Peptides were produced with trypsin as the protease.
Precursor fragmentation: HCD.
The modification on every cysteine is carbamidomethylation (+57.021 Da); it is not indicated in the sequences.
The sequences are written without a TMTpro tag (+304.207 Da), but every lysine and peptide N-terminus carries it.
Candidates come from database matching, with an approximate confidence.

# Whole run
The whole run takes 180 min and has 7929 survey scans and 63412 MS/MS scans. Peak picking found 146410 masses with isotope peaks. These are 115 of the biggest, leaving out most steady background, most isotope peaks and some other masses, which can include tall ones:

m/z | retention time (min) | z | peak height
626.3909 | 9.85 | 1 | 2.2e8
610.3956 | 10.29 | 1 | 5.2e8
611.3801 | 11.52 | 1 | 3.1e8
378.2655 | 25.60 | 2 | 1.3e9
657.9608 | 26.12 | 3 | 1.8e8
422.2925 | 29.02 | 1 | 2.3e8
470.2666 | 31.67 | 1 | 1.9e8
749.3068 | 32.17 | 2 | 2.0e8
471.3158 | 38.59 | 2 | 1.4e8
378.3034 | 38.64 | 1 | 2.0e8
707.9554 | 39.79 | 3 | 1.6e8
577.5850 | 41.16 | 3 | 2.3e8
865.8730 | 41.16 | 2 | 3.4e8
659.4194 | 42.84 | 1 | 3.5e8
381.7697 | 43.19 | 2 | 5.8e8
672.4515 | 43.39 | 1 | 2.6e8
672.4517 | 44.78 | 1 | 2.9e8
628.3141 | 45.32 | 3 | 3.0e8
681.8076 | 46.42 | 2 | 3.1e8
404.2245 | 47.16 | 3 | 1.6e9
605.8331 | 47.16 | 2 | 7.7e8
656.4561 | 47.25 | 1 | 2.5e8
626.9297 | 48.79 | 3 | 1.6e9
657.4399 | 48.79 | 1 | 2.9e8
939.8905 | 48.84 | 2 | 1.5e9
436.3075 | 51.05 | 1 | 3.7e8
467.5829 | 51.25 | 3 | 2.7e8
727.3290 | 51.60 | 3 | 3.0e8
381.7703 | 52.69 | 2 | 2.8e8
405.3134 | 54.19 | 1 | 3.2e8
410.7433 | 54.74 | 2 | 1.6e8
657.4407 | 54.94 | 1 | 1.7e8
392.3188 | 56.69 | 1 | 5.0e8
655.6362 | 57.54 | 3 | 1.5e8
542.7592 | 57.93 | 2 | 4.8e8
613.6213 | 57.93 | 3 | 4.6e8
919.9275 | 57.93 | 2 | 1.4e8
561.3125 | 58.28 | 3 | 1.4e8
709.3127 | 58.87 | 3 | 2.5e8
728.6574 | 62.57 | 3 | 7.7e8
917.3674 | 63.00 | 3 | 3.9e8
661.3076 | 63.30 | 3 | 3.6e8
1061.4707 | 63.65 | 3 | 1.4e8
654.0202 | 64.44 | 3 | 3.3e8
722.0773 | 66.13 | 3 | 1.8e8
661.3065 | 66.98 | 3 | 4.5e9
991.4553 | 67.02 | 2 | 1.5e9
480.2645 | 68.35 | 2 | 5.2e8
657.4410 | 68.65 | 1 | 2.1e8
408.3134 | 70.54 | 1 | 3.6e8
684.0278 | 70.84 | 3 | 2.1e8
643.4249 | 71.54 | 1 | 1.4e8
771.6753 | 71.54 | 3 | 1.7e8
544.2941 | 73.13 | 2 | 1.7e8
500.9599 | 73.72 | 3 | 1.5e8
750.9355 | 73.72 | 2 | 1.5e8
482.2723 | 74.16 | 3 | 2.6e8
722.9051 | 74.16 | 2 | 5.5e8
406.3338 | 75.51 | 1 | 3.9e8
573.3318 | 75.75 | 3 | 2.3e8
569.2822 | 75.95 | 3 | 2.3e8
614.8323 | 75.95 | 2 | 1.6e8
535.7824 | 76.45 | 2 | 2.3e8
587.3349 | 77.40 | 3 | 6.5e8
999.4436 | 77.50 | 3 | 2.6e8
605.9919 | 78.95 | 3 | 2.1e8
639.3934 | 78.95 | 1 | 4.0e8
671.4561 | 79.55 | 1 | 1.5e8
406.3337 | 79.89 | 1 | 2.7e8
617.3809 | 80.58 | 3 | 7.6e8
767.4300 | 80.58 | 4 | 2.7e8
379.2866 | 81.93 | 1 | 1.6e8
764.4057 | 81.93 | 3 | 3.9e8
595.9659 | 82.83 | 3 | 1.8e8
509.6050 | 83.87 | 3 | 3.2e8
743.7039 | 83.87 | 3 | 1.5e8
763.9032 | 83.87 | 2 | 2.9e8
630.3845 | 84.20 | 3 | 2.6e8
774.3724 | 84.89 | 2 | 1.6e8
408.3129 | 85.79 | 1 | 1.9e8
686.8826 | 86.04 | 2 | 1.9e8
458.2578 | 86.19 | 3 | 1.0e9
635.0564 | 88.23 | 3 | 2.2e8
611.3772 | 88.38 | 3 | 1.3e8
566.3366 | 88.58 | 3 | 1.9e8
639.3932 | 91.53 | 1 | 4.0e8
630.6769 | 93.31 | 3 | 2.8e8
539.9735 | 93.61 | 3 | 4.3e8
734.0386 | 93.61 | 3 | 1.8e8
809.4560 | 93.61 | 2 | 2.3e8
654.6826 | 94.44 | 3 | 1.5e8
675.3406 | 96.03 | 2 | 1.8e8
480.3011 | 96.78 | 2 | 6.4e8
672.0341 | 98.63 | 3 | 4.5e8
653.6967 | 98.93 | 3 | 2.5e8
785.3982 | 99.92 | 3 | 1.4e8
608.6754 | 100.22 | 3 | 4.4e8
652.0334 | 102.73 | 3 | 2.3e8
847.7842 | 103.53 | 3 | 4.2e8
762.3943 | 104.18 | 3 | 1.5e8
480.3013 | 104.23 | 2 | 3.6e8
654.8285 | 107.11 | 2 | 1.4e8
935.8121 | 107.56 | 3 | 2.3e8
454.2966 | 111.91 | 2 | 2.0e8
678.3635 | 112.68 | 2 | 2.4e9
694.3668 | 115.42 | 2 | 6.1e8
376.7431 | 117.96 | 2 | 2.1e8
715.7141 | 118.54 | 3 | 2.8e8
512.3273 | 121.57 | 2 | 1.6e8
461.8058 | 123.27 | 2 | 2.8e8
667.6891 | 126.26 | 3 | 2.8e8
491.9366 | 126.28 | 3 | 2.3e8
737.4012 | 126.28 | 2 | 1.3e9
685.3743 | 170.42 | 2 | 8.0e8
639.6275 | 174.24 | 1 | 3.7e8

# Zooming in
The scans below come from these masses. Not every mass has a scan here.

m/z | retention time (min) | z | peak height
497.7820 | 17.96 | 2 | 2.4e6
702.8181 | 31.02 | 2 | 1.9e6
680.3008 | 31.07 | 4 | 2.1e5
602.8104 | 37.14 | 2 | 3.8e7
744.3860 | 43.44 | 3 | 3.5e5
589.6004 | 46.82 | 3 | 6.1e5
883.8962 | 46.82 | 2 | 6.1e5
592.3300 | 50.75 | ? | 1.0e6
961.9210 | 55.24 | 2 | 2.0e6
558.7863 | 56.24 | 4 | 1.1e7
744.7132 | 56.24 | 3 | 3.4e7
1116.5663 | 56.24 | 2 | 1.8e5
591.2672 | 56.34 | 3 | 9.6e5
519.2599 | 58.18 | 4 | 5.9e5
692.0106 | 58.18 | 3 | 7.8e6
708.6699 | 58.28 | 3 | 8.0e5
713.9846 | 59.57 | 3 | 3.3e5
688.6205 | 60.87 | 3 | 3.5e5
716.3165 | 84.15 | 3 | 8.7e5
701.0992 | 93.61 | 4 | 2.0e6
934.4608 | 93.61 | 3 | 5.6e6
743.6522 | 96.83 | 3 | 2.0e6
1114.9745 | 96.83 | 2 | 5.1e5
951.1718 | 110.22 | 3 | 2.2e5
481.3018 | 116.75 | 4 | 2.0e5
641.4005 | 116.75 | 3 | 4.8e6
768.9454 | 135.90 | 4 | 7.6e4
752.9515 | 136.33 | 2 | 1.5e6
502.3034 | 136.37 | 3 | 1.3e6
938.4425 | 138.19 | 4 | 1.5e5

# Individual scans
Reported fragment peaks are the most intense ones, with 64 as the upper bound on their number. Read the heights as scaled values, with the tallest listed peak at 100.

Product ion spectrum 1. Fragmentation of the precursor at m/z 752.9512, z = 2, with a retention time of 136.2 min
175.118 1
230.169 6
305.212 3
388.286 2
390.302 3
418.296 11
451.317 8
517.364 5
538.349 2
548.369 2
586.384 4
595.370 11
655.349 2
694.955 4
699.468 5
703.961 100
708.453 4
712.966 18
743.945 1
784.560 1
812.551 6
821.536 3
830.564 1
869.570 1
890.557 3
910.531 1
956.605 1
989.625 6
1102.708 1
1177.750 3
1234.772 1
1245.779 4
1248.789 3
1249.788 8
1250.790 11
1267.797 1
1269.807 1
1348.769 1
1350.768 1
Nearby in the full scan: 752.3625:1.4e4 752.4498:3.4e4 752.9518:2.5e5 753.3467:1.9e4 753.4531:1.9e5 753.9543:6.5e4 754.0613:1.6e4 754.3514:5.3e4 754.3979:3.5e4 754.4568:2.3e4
Peak identities:
* 451.317 = y1 +K
* 538.349 = y2 +S
* 595.370 = y3 +G
* 708.453 = y4 +I
* 821.536 = y5 +L
* 418.296 = b1 +L
* 517.364 = b2 +V
* 910.531 = b5 +S(+79.97)LI
* 890.557 = y6-H3PO4
* 989.625 = y7-H3PO4
* 586.384 = b3-H3PO4
* 699.468 = b4-H3PO4
* 812.551 = b5-H3PO4
* 869.570 = b6-H3PO4
* 956.605 = b7-H3PO4
* 390.302 = a1
* 703.961 = precursor-H3PO4^2+
* 743.945 = precursor-H2O^2+
* 305.212 = intact tag
Proposed peptide: LVS(+79.97)LIGSK
Match confidence: confident, 99%

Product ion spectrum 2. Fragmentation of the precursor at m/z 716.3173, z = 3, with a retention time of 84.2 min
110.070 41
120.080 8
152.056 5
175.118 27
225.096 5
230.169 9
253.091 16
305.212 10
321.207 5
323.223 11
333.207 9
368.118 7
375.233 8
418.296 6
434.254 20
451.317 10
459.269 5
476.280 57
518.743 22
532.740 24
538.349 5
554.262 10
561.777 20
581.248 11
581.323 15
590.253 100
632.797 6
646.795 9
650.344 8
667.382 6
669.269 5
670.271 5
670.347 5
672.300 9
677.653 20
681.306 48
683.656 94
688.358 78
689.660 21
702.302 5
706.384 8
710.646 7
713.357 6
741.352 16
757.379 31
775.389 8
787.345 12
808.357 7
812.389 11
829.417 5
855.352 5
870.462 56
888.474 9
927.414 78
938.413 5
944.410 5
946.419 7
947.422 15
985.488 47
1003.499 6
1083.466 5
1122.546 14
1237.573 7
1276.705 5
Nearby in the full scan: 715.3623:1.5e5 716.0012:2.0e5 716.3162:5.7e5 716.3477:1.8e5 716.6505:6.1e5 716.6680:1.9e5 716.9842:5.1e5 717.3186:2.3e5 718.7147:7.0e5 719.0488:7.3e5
Peak identities:
* 175.118 = y1 +R
* 375.233 = y3 +SL
* 476.280 = y4 +T
* 688.358 = y6 +PD
* 855.352 = y7 +S(+79.97)
* 1083.466 = y9 +DI
* 434.254 = b1 +E
* 581.323 = b2 +F
* 741.352 = b3 +C
* 812.389 = b4 +A
* 927.414 = b5 +D
* 532.740 = b6^2+ +H
* 590.253 = b7^2+ +D
* 646.795 = b8^2+ +I
* 670.347 = y6-H2O
* 757.379 = y7-H3PO4
* 870.462 = y8-H3PO4
* 985.488 = y9-H3PO4
* 1122.546 = y10-H3PO4
* 561.777 = y10-H3PO4^2+
* 1237.573 = y11-H3PO4
* 808.357 = y14-H3PO4^2+
* 581.248 = b7-H2O^2+
* 681.306 = b9-H3PO4^2+
* 787.345 = b11-H3PO4^2+
* 713.357 = a3
* 683.656 = precursor-H3PO4^3+
* 710.646 = precursor-NH3^3+
* 225.096 = internal-DH-CO
* 253.091 = internal-DH
* 368.118 = internal-DHD
* 110.070 = immonium H
* 120.080 = immonium F
* 305.212 = intact tag
Proposed peptide: EFCADHDIS(+79.97)PDTSLR
Match confidence: confident, 99%

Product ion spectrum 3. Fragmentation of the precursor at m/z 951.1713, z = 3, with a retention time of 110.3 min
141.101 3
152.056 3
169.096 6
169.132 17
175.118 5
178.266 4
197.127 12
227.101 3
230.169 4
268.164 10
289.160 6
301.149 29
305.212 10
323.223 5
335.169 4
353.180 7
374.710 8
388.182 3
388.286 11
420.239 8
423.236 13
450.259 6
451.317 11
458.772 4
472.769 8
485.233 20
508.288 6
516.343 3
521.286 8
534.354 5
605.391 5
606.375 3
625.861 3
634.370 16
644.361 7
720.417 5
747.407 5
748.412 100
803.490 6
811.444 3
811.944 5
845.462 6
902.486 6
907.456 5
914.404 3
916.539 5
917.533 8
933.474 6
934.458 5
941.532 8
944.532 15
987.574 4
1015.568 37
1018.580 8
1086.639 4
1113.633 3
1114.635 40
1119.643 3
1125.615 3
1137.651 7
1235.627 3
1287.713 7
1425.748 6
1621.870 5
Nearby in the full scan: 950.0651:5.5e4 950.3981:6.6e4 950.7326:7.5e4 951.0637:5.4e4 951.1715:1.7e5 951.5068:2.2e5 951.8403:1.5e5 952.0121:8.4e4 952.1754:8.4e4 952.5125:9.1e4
Peak identities: -
Proposed peptide: unassigned

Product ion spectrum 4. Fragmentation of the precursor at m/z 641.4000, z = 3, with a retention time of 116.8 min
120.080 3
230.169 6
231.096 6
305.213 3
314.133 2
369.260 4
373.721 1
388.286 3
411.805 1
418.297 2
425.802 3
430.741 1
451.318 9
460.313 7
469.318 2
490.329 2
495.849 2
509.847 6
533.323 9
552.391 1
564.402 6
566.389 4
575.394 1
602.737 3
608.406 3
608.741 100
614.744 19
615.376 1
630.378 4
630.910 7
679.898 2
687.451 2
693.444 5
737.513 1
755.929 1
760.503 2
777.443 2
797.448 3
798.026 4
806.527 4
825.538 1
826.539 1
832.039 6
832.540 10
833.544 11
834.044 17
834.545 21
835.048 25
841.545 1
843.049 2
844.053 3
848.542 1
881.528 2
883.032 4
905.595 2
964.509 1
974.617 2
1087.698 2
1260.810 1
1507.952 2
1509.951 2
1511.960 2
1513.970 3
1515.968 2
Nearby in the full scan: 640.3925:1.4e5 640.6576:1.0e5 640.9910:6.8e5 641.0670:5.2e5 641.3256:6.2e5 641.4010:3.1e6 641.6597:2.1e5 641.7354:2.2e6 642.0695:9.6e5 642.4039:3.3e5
Peak identities:
* 451.318 = y1 +K
* 564.402 = y2 +I
* 693.444 = y3 +E
* 806.527 = y4 +L
* 905.595 = y5 +V
* 737.513 = b1 +K
* 369.260 = b1^2+
* 425.802 = b2^2+ +I
* 615.376 = b5^2+ +S(+79.97)VL
* 679.898 = b6^2+ +E
* 974.617 = y6-H3PO4
* 1087.698 = y7-H3PO4
* 460.313 = b3-H3PO4^2+
* 509.847 = b4-H3PO4^2+
* 566.389 = b5-H3PO4^2+
* 1260.810 = b6-H3PO4
* 630.910 = b6-H3PO4^2+
* 687.451 = b7-H3PO4^2+
* 608.741 = precursor-H3PO4^3+
* 305.213 = intact tag
Proposed peptide: KIS(+79.97)VLEIK
Match confidence: confident, 99%

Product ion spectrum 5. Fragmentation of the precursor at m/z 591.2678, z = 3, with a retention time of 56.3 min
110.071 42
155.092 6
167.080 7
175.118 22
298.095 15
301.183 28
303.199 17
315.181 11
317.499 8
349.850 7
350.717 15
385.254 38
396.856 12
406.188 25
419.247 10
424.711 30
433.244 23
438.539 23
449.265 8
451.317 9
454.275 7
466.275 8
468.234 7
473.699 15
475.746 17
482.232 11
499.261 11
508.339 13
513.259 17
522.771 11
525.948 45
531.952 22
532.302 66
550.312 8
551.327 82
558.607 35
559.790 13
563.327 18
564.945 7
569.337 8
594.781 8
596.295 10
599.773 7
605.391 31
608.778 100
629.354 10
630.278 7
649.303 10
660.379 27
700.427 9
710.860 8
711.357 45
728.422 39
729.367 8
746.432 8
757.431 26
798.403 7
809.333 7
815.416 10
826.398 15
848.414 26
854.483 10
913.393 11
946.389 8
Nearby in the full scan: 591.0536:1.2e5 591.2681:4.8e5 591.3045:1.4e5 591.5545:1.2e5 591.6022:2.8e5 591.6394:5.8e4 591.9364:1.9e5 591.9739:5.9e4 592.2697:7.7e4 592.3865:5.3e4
Peak identities:
* 175.118 = y1 +R
* 385.254 = y3 +PI
* 649.303 = y5 +PS(+79.97)
* 809.333 = y6 +C
* 946.389 = y7 +H
* 473.699 = y7^2+
* 449.265 = b2 +SG
* 630.278 = b3 +T(+79.97)
* 826.398 = b5 +PV
* 482.232 = b6^2+ +H
* 454.275 = y4-H3PO4
* 551.327 = y5-H3PO4
* 711.357 = y6-H3PO4
* 848.414 = y7-H3PO4
* 424.711 = y7-H3PO4^2+
* 522.771 = y9-H3PO4^2+
* 532.302 = b3-H3PO4
* 629.354 = b4-H3PO4
* 728.422 = b5-H3PO4
* 433.244 = b6-H3PO4^2+
* 513.259 = b7-H3PO4^2+
* 798.403 = a5
* 558.607 = precursor-H3PO4^3+
* 298.095 = internal-HC
* 110.071 = immonium H
Proposed peptide: SGT(+79.97)PVHCPS(+79.97)PIR
Match confidence: confident, 98%

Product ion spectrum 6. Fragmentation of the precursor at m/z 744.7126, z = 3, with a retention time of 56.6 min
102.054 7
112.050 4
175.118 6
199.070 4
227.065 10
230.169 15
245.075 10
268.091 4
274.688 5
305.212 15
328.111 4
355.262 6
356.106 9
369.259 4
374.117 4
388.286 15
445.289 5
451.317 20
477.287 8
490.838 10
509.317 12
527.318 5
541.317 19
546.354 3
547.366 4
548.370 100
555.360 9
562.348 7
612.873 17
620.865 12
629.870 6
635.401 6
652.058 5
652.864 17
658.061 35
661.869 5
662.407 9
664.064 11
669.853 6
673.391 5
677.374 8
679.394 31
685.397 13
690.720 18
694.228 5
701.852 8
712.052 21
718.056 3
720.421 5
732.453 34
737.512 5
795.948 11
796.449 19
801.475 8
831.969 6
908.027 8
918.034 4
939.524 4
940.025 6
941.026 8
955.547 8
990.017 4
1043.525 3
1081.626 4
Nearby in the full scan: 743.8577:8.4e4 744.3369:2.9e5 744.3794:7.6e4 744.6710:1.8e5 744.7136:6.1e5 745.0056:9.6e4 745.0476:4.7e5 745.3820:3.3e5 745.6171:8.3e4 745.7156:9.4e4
Peak identities:
* 451.317 = y1 +K
* 548.370 = y2 +P
* 274.688 = y2^2+
* 635.401 = y3 +S
* 732.453 = y4 +P
* 737.512 = b1 +K
* 369.259 = b1^2+
* 801.475 = y5-H3PO4
* 955.547 = y7-H3PO4
* 477.287 = b3-H3PO4^2+
* 1081.626 = b4-H3PO4
* 541.317 = b4-H3PO4^2+
* 701.852 = b7-H3PO4^2+
* 712.052 = precursor-H3PO4^3+
* 305.212 = intact tag
Proposed peptide: KM(+15.99)S(+79.97)QPGS(+79.97)PSPK
Match confidence: confident, 99%

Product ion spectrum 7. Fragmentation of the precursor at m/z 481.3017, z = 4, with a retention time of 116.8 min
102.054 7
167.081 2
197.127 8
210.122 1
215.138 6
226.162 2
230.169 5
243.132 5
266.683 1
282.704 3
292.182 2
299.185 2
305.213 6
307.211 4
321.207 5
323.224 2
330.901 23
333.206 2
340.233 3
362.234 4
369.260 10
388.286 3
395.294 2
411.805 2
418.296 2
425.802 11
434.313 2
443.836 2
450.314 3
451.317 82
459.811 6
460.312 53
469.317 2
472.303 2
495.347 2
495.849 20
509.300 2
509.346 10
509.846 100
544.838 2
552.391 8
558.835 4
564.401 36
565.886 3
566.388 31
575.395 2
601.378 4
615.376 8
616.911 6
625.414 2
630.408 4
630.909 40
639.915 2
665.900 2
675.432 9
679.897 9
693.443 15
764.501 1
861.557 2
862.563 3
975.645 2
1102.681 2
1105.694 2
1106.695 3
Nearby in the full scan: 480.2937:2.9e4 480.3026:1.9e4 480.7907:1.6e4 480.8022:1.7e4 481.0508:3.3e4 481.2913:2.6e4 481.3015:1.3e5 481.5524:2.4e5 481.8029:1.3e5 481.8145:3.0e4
The same neutral mass as scan 4, at another charge and at about the same time. Recurring here: that scan's b1^2+, b2^2+, b5^2+, b6^2+, y1, y2 and y3.
Peak identities:
* 451.317 = y1 +K
* 226.162 = y1^2+
* 564.401 = y2 +I
* 282.704 = y2^2+
* 693.443 = y3 +E
* 369.260 = b1^2+ +K
* 425.802 = b2^2+ +I
* 509.300 = b3^2+ +S(+79.97)
* 558.835 = b4^2+ +V
* 615.376 = b5^2+ +L
* 679.897 = b6^2+ +E
* 675.432 = y3-H2O
* 460.312 = b3-H3PO4^2+
* 509.846 = b4-H3PO4^2+
* 566.388 = b5-H3PO4^2+
* 630.909 = b6-H3PO4^2+
* 215.138 = internal-LE-CO
* 243.132 = internal-LE
* 102.054 = immonium E
* 305.213 = intact tag
Proposed peptide: KIS(+79.97)VLEIK
Match confidence: confident, 98%

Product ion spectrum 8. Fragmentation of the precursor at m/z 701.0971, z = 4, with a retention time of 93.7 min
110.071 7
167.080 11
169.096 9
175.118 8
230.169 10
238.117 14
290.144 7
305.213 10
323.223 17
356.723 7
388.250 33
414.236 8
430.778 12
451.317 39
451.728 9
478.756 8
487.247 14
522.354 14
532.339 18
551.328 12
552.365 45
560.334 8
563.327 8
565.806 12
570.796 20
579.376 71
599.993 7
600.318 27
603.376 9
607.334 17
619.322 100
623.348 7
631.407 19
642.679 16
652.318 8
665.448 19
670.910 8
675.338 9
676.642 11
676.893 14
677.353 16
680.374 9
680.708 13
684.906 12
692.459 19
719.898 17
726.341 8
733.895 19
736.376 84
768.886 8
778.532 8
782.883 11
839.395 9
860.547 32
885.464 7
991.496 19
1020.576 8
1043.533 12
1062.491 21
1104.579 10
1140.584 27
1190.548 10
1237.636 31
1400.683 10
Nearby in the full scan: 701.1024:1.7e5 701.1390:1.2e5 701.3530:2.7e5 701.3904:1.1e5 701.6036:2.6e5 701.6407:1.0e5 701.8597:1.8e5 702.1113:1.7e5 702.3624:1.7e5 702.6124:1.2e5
Peak identities:
* 451.317 = y1 +K
* 522.354 = y2 +A
* 579.376 = y3 +G
* 692.459 = y4 +L
* 860.547 = y6 +PA
* 430.778 = y6^2+
* 1020.576 = y7 +C
* 623.348 = y10^2+ +PGA
* 607.334 = b4
* 736.376 = b5 +E
* 991.496 = b8 +PSA
* 1104.579 = b9 +L
* 305.213 = intact tag
Proposed peptide: SSGAEPSALGGGGGS(+79.97)PGACPALGAK
Match confidence: likely, 80%
Other possibilities: SSGAEPS(+79.97)ALGGGGGSPGACPALGAK - unlikely, 10%

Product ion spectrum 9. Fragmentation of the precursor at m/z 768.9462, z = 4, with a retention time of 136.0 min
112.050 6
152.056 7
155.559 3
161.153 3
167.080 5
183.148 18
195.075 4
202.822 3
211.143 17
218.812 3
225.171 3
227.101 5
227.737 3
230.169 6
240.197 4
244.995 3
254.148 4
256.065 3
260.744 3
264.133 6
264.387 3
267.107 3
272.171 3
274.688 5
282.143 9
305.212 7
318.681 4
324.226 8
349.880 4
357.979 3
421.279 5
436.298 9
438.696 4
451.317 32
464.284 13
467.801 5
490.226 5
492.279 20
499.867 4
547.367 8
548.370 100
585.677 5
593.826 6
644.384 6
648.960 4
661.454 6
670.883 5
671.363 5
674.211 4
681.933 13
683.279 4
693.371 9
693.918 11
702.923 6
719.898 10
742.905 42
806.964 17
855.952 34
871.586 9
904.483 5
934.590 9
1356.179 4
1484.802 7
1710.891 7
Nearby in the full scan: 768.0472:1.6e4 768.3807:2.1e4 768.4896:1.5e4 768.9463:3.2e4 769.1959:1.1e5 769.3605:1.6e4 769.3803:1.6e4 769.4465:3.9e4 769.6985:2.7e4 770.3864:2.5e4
Peak identities:
* 451.317 = y1 +K
* 548.370 = y2 +P
* 274.688 = y2^2+
* 661.454 = y3 +L
* 871.586 = y5 +PL
* 436.298 = y5^2+
* 681.933 = y10^2+
* 593.826 = b5^2+
* 693.371 = b7^2+ +AQ
* 1484.802 = b8 +V
* 742.905 = b8^2+
* 1710.891 = b10 +PE
* 855.952 = b10^2+
* 904.483 = b11^2+ +P
* 934.590 = b3-H3PO4
* 467.801 = b3-H3PO4^2+
* 644.384 = b7-H3PO4^2+
* 693.918 = b8-H3PO4^2+
* 806.964 = b10-H3PO4^2+
* 183.148 = internal-PL-CO
* 211.143 = internal-PL
* 227.101 = internal-PE
* 264.133 = internal-PPS-H2O
* 282.143 = internal-PPS
* 324.226 = internal-LPL
* 421.279 = internal-PLPL
* 492.279 = internal-PPSPL
* 305.212 = intact tag
Proposed peptide: KQS(+79.97)PGAQVPEPPSPLPLLPK
Match confidence: confident, 98%

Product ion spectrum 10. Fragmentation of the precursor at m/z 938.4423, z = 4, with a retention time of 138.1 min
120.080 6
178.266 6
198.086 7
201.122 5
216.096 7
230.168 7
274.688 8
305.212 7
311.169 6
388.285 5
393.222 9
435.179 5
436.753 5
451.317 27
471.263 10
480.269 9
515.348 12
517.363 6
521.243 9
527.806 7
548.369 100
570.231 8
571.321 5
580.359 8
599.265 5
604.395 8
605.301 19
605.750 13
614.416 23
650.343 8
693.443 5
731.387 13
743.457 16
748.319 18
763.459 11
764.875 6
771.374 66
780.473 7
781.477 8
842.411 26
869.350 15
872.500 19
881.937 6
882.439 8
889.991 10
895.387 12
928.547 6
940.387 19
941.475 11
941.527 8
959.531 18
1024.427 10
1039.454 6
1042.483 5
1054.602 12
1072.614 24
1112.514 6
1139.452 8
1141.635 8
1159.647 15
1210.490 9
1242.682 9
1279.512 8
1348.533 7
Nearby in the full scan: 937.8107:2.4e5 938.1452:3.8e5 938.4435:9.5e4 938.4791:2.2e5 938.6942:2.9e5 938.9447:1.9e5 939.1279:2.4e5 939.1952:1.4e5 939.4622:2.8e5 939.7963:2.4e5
Peak identities:
* 451.317 = y1 +K
* 548.369 = y2 +P
* 274.688 = y2^2+
* 763.459 = y4 +SQ
* 881.937 = y14^2+
* 748.319 = b3 +S(+79.97)FE
* 895.387 = b4 +F
* 1024.427 = b5 +E
* 1139.452 = b6 +D
* 1210.490 = b7 +A
* 650.343 = b3-H3PO4
* 1112.514 = b7-H3PO4
* 1279.512 = b8-H2O
* 599.265 = internal-PSSPTE
* 120.080 = immonium F
* 305.212 = intact tag
* 882.439 = y14^2+ M+1
Proposed peptide: S(+79.97)FEFEDASSLQSLYPSSPTENGTESQPK
Match confidence: likely, 80%

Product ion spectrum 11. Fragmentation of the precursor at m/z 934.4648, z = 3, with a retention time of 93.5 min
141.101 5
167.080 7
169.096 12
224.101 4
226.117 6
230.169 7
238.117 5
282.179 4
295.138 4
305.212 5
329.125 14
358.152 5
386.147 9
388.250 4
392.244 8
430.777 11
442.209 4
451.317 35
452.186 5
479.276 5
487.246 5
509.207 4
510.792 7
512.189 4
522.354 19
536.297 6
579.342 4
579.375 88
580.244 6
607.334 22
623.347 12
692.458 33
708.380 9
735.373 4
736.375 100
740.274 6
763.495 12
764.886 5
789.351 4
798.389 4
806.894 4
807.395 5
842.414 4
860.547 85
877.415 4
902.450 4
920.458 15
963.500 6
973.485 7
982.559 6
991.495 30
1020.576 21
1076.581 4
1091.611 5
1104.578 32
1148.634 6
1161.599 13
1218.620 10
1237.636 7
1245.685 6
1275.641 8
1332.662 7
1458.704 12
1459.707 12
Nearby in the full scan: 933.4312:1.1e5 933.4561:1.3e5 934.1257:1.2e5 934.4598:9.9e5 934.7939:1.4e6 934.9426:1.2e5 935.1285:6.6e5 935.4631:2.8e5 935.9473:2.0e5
Peak identities:
* 451.317 = y1 +K
* 522.354 = y2 +A
* 579.375 = y3 +G
* 692.458 = y4 +L
* 763.495 = y5 +A
* 860.547 = y6 +P
* 430.777 = y6^2+
* 1020.576 = y7 +C
* 510.792 = y7^2+
* 1091.611 = y8 +A
* 1148.634 = y9 +G
* 1245.685 = y10 +P
* 623.347 = y10^2+
* 392.244 = b1 +S
* 479.276 = b2 +S
* 536.297 = b3 +G
* 607.334 = b4 +A
* 736.375 = b5 +E
* 920.458 = b7 +PS
* 991.495 = b8 +A
* 1104.578 = b9 +L
* 1161.599 = b10 +G
* 1218.620 = b11 +G
* 1275.641 = b12 +G
* 1332.662 = b13 +G
* 902.450 = b7-H2O
* 973.485 = b8-H2O
* 1458.704 = b15-H3PO4
* 579.342 = a4
* 708.380 = a5
* 963.500 = a8
* 1076.581 = a9
* 141.101 = internal-PA-CO
* 169.096 = internal-PA
* 226.117 = internal-PGA
* 282.179 = internal-PAL
* 329.125 = internal-ACP
* 386.147 = internal-PGAC
* 442.209 = internal-CPAL
* 305.212 = intact tag
* 1459.707 = b15-H3PO4 M+1
Proposed peptide: SSGAEPSALGGGGGS(+79.97)PGACPALGAK
Match confidence: confident, 99%

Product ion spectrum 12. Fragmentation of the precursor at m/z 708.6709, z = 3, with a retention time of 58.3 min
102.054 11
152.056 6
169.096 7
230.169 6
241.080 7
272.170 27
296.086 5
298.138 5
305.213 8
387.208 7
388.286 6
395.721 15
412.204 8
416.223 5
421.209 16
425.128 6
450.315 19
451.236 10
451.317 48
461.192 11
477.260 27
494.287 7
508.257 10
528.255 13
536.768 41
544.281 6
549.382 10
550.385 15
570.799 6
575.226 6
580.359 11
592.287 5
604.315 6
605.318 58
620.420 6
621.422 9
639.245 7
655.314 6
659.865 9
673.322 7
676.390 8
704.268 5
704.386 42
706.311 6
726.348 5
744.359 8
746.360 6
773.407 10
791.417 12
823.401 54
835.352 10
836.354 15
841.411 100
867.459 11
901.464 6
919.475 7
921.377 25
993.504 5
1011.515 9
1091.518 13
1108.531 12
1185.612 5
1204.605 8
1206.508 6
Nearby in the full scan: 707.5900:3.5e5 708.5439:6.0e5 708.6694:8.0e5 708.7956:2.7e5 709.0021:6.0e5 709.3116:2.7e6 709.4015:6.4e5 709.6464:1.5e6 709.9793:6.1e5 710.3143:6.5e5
Peak identities:
* 272.170 = y2 +PR
* 416.223 = y4 +GS
* 544.281 = y5 +Q
* 673.322 = y6 +E
* 744.359 = y7 +A
* 841.411 = y8 +P
* 421.209 = y8^2+
* 1011.515 = y10 +GL
* 477.260 = b2 +GD
* 605.318 = b3 +Q
* 704.386 = b4 +V
* 655.314 = y6-H2O
* 726.348 = y7-H2O
* 823.401 = y8-H2O
* 412.204 = y8-H2O^2+
* 993.504 = y10-H2O
* 1108.531 = y11-NH3
* 773.407 = b5-H3PO4
* 901.464 = b6-H3PO4
* 1185.612 = b9-H3PO4
* 676.390 = a4
* 169.096 = internal-PA
* 298.138 = internal-PAE
* 102.054 = immonium E
* 305.213 = intact tag
Proposed peptide: GDQVS(+79.97)QNGLPAEQGSPR
Match confidence: confident, 99%

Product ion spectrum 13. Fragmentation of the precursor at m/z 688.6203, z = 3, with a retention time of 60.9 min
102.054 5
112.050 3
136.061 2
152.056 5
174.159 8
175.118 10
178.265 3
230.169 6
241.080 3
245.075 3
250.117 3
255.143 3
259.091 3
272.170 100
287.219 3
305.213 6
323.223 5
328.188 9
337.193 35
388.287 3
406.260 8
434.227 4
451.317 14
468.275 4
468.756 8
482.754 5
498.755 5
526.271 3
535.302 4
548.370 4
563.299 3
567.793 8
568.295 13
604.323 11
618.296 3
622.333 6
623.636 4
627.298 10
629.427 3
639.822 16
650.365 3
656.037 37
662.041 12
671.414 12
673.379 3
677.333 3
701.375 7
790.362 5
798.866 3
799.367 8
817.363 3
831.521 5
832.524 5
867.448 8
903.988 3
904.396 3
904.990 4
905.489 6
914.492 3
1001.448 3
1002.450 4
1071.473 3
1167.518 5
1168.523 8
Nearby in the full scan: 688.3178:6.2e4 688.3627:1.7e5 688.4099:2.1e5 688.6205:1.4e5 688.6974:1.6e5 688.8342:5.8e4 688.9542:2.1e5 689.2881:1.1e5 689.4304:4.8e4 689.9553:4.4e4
Peak identities:
* 175.118 = y1 +R
* 272.170 = y2 +P
* 817.363 = y7
* 904.396 = y8 +S
* 1001.448 = y9 +P
* 406.260 = b1 +T
* 535.302 = b2 +E
* 255.143 = y2-NH3
* 1167.518 = y11-H3PO4
* 604.323 = b3-H3PO4
* 701.375 = b4-H3PO4
* 102.054 = immonium E
* 305.213 = intact tag
* 1002.450 = y9 M+1
* 1168.523 = y11-H3PO4 M+1
Proposed peptide: TES(+79.97)PPS(+79.97)PSSDVEDPR
Match confidence: likely, 65%

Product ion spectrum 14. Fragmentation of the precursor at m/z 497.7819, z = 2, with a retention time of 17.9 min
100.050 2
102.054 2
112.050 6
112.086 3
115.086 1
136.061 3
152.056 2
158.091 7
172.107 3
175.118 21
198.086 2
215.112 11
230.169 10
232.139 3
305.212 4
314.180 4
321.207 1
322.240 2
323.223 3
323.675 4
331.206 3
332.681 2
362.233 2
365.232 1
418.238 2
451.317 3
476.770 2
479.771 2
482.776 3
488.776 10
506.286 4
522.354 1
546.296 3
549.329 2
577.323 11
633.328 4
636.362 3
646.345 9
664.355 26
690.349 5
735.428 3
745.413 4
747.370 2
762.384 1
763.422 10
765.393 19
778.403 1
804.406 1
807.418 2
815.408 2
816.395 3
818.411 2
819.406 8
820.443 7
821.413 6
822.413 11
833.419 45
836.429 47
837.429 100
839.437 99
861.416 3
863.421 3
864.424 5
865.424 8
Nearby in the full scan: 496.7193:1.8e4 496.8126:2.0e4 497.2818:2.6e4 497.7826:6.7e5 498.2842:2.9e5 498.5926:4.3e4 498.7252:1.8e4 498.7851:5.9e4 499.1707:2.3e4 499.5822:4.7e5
Peak identities:
* 175.118 = y1 +R
* 232.139 = y2 +G
* 331.206 = y3 +V
* 418.238 = y4 +S
* 546.296 = y6 +GA
* 633.328 = y7 +S
* 362.233 = b1 +G
* 506.286 = b3 +SG
* 577.323 = b4 +A
* 664.355 = b5 +S
* 763.422 = b6 +V
* 820.443 = b7 +G
* 158.091 = y1-NH3
* 215.112 = y2-NH3
* 314.180 = y3-NH3
* 646.345 = b5-H2O
* 745.413 = b6-H2O
* 549.329 = a4
* 636.362 = a5
* 735.428 = a6
* 488.776 = precursor-H2O^2+
* 112.086 = immonium R-NH3
* 305.212 = intact tag
Proposed peptide: GSGASVGR
Match confidence: confident, 99%

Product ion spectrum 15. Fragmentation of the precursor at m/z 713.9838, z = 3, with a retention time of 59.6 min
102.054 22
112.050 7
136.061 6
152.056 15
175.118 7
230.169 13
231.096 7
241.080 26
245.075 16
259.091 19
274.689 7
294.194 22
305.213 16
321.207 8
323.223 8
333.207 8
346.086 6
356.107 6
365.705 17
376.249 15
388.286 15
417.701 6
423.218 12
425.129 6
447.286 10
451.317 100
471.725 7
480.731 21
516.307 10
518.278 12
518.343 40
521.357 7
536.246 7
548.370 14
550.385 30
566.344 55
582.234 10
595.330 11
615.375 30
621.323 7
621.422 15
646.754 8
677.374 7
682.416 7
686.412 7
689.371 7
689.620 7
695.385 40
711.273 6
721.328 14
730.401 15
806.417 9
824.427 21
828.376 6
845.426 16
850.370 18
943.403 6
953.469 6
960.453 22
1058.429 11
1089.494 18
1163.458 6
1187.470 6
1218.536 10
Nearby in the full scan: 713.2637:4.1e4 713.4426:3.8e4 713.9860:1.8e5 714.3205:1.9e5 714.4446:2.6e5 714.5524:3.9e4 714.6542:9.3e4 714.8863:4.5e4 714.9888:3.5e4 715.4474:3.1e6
Peak identities:
* 451.317 = y1 +K
* 566.344 = y2 +D
* 695.385 = y3 +E
* 824.427 = y4 +E
* 953.469 = y5 +E
* 376.249 = b1 +A
* 447.286 = b2 +A
* 828.376 = b5 +S(+79.97)VD
* 943.403 = b6 +D
* 1058.429 = b7 +D
* 1187.470 = b8 +E
* 677.374 = y3-H2O
* 806.417 = y4-H2O
* 516.307 = b3-H3PO4
* 615.375 = b4-H3PO4
* 730.401 = b5-H3PO4
* 845.426 = b6-H3PO4
* 960.453 = b7-H3PO4
* 1089.494 = b8-H3PO4
* 1218.536 = b9-H3PO4
* 231.096 = internal-EE-CO
* 241.080 = internal-EE-H2O
* 245.075 = internal-DE
* 259.091 = internal-EE
* 346.086 = internal-DDD
* 102.054 = immonium E
* 305.213 = intact tag
Proposed peptide: AAS(+79.97)VDDDEEEEDK
Match confidence: confident, 99%

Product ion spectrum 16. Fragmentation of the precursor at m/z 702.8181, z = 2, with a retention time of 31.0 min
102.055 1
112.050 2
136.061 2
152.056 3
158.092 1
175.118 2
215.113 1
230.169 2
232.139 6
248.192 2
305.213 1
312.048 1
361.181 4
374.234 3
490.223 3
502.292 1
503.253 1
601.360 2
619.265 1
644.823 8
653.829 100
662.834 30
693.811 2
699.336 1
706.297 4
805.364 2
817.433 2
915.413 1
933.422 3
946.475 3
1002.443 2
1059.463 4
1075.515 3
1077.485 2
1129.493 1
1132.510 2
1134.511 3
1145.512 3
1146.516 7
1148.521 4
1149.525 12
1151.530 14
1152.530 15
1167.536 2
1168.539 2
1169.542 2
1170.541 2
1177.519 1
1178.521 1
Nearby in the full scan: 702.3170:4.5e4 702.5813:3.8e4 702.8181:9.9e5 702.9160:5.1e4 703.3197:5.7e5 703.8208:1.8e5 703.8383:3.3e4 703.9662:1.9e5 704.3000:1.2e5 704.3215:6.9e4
Peak identities:
* 175.118 = y1 +R
* 232.139 = y2 +G
* 361.181 = y3 +E
* 490.223 = y4 +E
* 619.265 = y5 +E
* 706.297 = y6 +S
* 805.364 = y7 +V
* 933.422 = y8 +Q
* 699.336 = b3 +S(+79.97)QV
* 915.413 = b5 +SE
* 158.092 = y1-NH3
* 215.113 = y2-NH3
* 502.292 = b2-H3PO4
* 601.360 = b3-H3PO4
* 817.433 = b5-H3PO4
* 946.475 = b6-H3PO4
* 1075.515 = b7-H3PO4
* 653.829 = precursor-H3PO4^2+
* 693.811 = precursor-H2O^2+
* 102.055 = immonium E
* 305.213 = intact tag
Proposed peptide: S(+79.97)QVSEEEGR
Match confidence: confident, 99%

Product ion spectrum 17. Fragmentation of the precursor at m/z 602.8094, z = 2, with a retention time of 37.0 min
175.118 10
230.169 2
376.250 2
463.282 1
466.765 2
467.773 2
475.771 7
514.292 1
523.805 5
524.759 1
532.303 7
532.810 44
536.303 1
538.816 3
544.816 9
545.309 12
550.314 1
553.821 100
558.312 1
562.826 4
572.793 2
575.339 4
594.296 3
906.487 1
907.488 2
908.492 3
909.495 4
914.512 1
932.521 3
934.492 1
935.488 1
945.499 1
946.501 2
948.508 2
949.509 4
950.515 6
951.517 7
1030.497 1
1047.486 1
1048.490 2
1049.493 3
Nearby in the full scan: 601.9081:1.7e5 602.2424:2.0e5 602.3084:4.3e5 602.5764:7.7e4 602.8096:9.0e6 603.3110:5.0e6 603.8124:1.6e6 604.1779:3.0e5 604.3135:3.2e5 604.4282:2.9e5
Peak identities:
* 175.118 = y1 +R
* 575.339 = y4 +PFR
* 376.250 = b1 +A
* 463.282 = b2 +S
* 1030.497 = b6
* 558.312 = y4-NH3
* 532.303 = b3-H3PO4
* 932.521 = b6-H3PO4
* 466.765 = b6-H3PO4^2+
* 553.821 = precursor-H3PO4^2+
* 594.296 = precursor-NH3^2+
Proposed peptide: ASS(+79.97)PFRR
Match confidence: possible, 55%

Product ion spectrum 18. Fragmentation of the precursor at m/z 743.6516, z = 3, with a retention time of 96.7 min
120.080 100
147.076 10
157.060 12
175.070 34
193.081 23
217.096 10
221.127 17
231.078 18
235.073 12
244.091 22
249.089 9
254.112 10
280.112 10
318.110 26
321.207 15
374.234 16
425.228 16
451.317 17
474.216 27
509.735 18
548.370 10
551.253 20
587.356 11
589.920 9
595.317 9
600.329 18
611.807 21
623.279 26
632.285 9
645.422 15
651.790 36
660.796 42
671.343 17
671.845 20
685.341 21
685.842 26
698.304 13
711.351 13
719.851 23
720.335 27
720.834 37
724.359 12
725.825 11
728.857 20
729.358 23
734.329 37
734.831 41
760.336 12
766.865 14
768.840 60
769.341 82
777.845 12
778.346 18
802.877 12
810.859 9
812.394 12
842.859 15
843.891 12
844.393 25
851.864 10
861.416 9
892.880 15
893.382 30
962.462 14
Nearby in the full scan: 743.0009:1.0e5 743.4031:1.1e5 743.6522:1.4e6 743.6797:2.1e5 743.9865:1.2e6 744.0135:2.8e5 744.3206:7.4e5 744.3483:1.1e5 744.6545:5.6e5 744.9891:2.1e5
Peak identities:
* 193.081 = y2 +SS
* 280.112 = y3 +S
* 474.216 = b5^2+
* 509.735 = b6^2+ +A
* 632.285 = b9^2+ +TGS
* 660.796 = b10^2+ +G
* 734.329 = b11^2+ +F
* 777.845 = b12^2+ +S
* 175.070 = y2-H2O
* 587.356 = b3-H3PO4
* 425.228 = b5-H3PO4^2+
* 551.253 = b7-H2O^2+
* 623.279 = b9-H2O^2+
* 611.807 = b10-H3PO4^2+
* 651.790 = b10-H2O^2+
* 728.857 = b12-H3PO4^2+
* 768.840 = b12-H2O^2+
* 892.880 = b14-H2O^2+
* 231.078 = internal-M(+15.99)T-H2O
* 235.073 = internal-SM(+15.99)
* 249.089 = internal-M(+15.99)T
* 120.080 = immonium F
* 729.358 = b12-H3PO4^2+ M+1
* 734.831 = b11^2+ M+1
* 769.341 = b12-H2O^2+ M+1
* 778.346 = b12^2+ M+1
* 893.382 = b14-H2O^2+ M+1
Proposed peptide: RGS(+79.97)FDATGSGFSM(+15.99)TFSSS
Match confidence: probable, 95%

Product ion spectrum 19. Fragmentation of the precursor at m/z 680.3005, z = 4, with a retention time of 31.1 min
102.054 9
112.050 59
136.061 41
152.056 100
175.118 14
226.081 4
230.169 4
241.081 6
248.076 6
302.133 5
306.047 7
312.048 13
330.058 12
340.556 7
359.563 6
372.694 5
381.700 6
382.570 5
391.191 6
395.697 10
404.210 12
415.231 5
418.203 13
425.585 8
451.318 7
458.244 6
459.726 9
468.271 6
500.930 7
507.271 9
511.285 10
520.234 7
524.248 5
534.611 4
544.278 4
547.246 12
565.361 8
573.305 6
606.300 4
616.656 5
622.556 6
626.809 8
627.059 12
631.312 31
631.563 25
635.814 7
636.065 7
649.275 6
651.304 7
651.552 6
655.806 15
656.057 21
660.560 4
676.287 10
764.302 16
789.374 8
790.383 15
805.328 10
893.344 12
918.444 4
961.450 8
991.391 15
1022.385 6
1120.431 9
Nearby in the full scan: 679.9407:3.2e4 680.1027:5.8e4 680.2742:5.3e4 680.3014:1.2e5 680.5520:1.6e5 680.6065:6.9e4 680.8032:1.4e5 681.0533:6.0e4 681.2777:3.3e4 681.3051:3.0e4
Peak identities:
* 175.118 = y1 +R
* 418.203 = y4 +GGE
* 547.246 = y5 +E
* 676.287 = y6 +E
* 805.328 = y7 +E
* 991.391 = y9 +GE
* 1120.431 = y10 +E
* 655.806 = precursor-H3PO4^4+
* 102.054 = immonium E
* 656.057 = precursor-H3PO4^4+ M+1
Proposed peptide: RKGS(+79.97)GS(+79.97)EQEGEEEEGGER
Match confidence: likely, 80%

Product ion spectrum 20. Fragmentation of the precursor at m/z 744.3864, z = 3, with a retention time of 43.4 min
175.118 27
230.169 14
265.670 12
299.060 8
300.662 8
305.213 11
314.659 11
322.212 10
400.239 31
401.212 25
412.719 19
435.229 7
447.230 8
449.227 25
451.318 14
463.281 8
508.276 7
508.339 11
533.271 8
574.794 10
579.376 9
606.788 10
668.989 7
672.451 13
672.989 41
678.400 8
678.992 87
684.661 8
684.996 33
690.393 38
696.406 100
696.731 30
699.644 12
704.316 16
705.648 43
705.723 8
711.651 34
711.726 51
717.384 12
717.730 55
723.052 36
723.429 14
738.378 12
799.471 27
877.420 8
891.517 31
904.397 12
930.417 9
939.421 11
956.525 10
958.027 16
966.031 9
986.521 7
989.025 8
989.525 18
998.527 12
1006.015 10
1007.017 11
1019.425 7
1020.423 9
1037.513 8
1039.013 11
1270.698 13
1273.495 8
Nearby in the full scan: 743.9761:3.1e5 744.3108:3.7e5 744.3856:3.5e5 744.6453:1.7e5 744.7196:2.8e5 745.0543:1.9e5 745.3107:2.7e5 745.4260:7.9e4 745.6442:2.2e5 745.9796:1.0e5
Peak identities:
* 451.318 = y1 +K
* 508.339 = y2 +G
* 579.376 = y3 +A
* 723.429 = y5 +GS
* 891.517 = y7 +PA
* 463.281 = b2 +SA
* 449.227 = b5^2+ +PRT(+79.97)
* 533.271 = b7^2+ +PA
* 606.788 = b8^2+ +M(+15.99)
* 1270.698 = y11-CH4SO
* 799.471 = b5-H3PO4
* 400.239 = b5-H3PO4^2+
* 711.726 = precursor-H3PO4^3+
* 723.052 = precursor-CH4SO^3+
* 738.378 = precursor-H2O^3+
* 305.213 = intact tag
Proposed peptide: SAPRT(+79.97)PAM(+15.99)QPAGSAGK
Match confidence: probable, 95%

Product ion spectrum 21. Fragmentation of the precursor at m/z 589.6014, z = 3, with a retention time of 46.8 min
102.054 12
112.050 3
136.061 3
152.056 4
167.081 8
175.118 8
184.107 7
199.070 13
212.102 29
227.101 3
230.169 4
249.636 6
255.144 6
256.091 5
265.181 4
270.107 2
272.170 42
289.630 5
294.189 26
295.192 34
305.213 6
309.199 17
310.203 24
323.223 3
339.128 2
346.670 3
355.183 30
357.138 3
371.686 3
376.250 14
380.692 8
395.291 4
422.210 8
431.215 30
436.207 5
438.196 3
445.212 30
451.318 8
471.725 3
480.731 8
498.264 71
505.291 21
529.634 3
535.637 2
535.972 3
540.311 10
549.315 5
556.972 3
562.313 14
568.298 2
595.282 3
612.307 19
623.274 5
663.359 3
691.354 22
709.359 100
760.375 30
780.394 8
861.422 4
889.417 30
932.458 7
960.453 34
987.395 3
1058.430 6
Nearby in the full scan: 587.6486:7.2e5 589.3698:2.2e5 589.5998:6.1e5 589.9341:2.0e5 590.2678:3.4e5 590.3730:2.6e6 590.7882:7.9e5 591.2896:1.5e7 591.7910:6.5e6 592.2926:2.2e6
Peak identities:
* 175.118 = y1 +R
* 272.170 = y2 +P
* 498.264 = y4 +PE
* 249.636 = y4^2+
* 612.307 = y5 +N
* 709.359 = y6 +P
* 355.183 = y6^2+
* 780.394 = y7 +A
* 376.250 = b1 +A
* 505.291 = b2 +E
* 562.313 = b3 +G
* 691.354 = b4 +E
* 987.395 = b6 +S(+79.97)E
* 1058.430 = b7 +A
* 255.144 = y2-NH3
* 595.282 = y5-NH3
* 346.670 = y6-NH3^2+
* 760.375 = b5-H3PO4
* 889.417 = b6-H3PO4
* 960.453 = b7-H3PO4
* 663.359 = a4
* 184.107 = internal-PN-CO
* 212.102 = internal-PN
* 227.101 = internal-PE
* 438.196 = internal-PNPE
* 102.054 = immonium E
* 305.213 = intact tag
Proposed peptide: AEGES(+79.97)EAPNPEPR
Match confidence: confident, 99%

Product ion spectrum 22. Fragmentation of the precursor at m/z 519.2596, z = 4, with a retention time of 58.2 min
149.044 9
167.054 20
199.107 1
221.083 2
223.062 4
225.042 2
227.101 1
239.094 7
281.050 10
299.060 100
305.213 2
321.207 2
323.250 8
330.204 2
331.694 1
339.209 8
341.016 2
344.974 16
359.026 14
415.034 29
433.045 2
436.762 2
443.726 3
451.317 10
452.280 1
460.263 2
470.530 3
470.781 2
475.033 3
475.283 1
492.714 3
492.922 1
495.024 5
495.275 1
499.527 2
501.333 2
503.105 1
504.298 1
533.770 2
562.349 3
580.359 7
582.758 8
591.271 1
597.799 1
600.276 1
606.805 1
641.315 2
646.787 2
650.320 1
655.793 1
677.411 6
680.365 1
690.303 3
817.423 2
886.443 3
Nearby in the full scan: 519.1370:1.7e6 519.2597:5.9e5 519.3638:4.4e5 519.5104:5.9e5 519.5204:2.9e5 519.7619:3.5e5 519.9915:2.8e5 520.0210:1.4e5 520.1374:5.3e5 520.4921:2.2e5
Peak identities:
* 451.317 = y1 +K
* 580.359 = y2 +E
* 677.411 = y3 +P
* 339.209 = y3^2+
* 452.280 = b1 +F
* 680.365 = b4 +NGG
* 817.423 = b5 +H
* 492.714 = b6^2+ +S(+79.97)
* 655.793 = b9^2+ +PTQ
* 562.349 = y2-H2O
* 330.204 = y3-H2O^2+
* 886.443 = b6-H3PO4
* 443.726 = b6-H3PO4^2+
* 582.758 = b8-H2O^2+
* 606.805 = b9-H3PO4^2+
* 646.787 = b9-H2O^2+
* 650.320 = b10-H3PO4^2+
* 690.303 = b10-H2O^2+
* 305.213 = intact tag
Proposed peptide: FNGGHS(+79.97)PTQSPEK
Match confidence: confident, 98%

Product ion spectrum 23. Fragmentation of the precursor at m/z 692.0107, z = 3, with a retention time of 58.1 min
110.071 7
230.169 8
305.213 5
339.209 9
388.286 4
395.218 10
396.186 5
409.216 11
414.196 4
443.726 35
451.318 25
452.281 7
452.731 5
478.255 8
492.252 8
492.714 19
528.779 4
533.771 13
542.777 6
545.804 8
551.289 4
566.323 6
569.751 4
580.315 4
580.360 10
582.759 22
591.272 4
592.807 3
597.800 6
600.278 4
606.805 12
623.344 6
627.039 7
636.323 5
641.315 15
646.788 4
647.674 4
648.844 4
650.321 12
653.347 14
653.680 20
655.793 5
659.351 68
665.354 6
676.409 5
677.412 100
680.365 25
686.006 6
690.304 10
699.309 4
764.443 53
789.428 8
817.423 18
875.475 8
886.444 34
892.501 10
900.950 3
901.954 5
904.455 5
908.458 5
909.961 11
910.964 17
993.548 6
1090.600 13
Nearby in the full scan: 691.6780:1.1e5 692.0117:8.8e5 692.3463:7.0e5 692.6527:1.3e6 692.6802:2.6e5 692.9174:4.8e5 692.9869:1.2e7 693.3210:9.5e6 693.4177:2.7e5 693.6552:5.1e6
Same neutral mass as scan 22, at another charge and at about the same time. Shared peaks include that scan's b4, b5, b6^2+, b9^2+, y1, y2, y3 and y3^2+.
Peak identities:
* 451.318 = y1 +K
* 580.360 = y2 +E
* 677.412 = y3 +P
* 339.209 = y3^2+
* 764.443 = y4 +S
* 892.501 = y5 +Q
* 993.548 = y6 +T
* 1090.600 = y7 +P
* 545.804 = y7^2+
* 452.281 = b1 +F
* 566.323 = b2 +N
* 623.344 = b3 +G
* 680.365 = b4 +G
* 817.423 = b5 +H
* 409.216 = b5^2+
* 492.714 = b6^2+ +S(+79.97)
* 655.793 = b9^2+ +PTQ
* 699.309 = b10^2+ +S
* 875.475 = y5-NH3
* 580.315 = y8-H3PO4^2+
* 648.844 = y9-H3PO4^2+
* 886.444 = b6-H3PO4
* 443.726 = b6-H3PO4^2+
* 492.252 = b7-H3PO4^2+
* 542.777 = b8-H3PO4^2+
* 582.759 = b8-H2O^2+
* 606.805 = b9-H3PO4^2+
* 646.788 = b9-H2O^2+
* 650.321 = b10-H3PO4^2+
* 690.304 = b10-H2O^2+
* 789.428 = a5
* 659.351 = precursor-H3PO4^3+
* 686.006 = precursor-H2O^3+
* 414.196 = internal-PTQS
* 110.071 = immonium H
* 305.213 = intact tag
Proposed peptide: FNGGHS(+79.97)PTQSPEK
Match confidence: confident, 99%

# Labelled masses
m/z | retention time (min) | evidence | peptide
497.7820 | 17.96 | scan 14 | GSGASVGR
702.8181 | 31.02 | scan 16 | S(+79.97)QVSEEEGR
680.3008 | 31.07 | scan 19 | RKGS(+79.97)GS(+79.97)EQEGEEEEGGER (uncertain)
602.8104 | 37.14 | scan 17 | ASS(+79.97)PFRR (uncertain)
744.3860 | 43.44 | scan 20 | SAPRT(+79.97)PAM(+15.99)QPAGSAGK
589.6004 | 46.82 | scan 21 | AEGES(+79.97)EAPNPEPR
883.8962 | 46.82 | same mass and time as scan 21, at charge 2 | AEGES(+79.97)EAPNPEPR
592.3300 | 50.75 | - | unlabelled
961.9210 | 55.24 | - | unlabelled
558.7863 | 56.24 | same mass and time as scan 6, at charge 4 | KM(+15.99)S(+79.97)QPGS(+79.97)PSPK
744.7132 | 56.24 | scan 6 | KM(+15.99)S(+79.97)QPGS(+79.97)PSPK
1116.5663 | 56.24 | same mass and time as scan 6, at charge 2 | KM(+15.99)S(+79.97)QPGS(+79.97)PSPK
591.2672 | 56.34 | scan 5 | SGT(+79.97)PVHCPS(+79.97)PIR
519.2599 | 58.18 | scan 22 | FNGGHS(+79.97)PTQSPEK
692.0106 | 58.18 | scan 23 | FNGGHS(+79.97)PTQSPEK
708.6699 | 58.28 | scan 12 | GDQVS(+79.97)QNGLPAEQGSPR
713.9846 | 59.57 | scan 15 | AAS(+79.97)VDDDEEEEDK
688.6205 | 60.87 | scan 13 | TES(+79.97)PPS(+79.97)PSSDVEDPR (uncertain)
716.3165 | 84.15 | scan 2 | EFCADHDIS(+79.97)PDTSLR
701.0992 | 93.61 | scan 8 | SSGAEPSALGGGGGS(+79.97)PGACPALGAK (site uncertain)
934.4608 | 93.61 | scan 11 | SSGAEPSALGGGGGS(+79.97)PGACPALGAK
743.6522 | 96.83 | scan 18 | RGS(+79.97)FDATGSGFSM(+15.99)TFSSS
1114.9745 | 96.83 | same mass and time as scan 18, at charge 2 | RGS(+79.97)FDATGSGFSM(+15.99)TFSSS
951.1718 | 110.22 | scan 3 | unlabelled
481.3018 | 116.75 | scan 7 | KIS(+79.97)VLEIK
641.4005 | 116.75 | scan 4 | KIS(+79.97)VLEIK
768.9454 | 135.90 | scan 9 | KQS(+79.97)PGAQVPEPPSPLPLLPK
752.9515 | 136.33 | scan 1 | LVS(+79.97)LIGSK
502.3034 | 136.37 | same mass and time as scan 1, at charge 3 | LVS(+79.97)LIGSK
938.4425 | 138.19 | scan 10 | S(+79.97)FEFEDASSLQSLYPSSPTENGTESQPK (uncertain)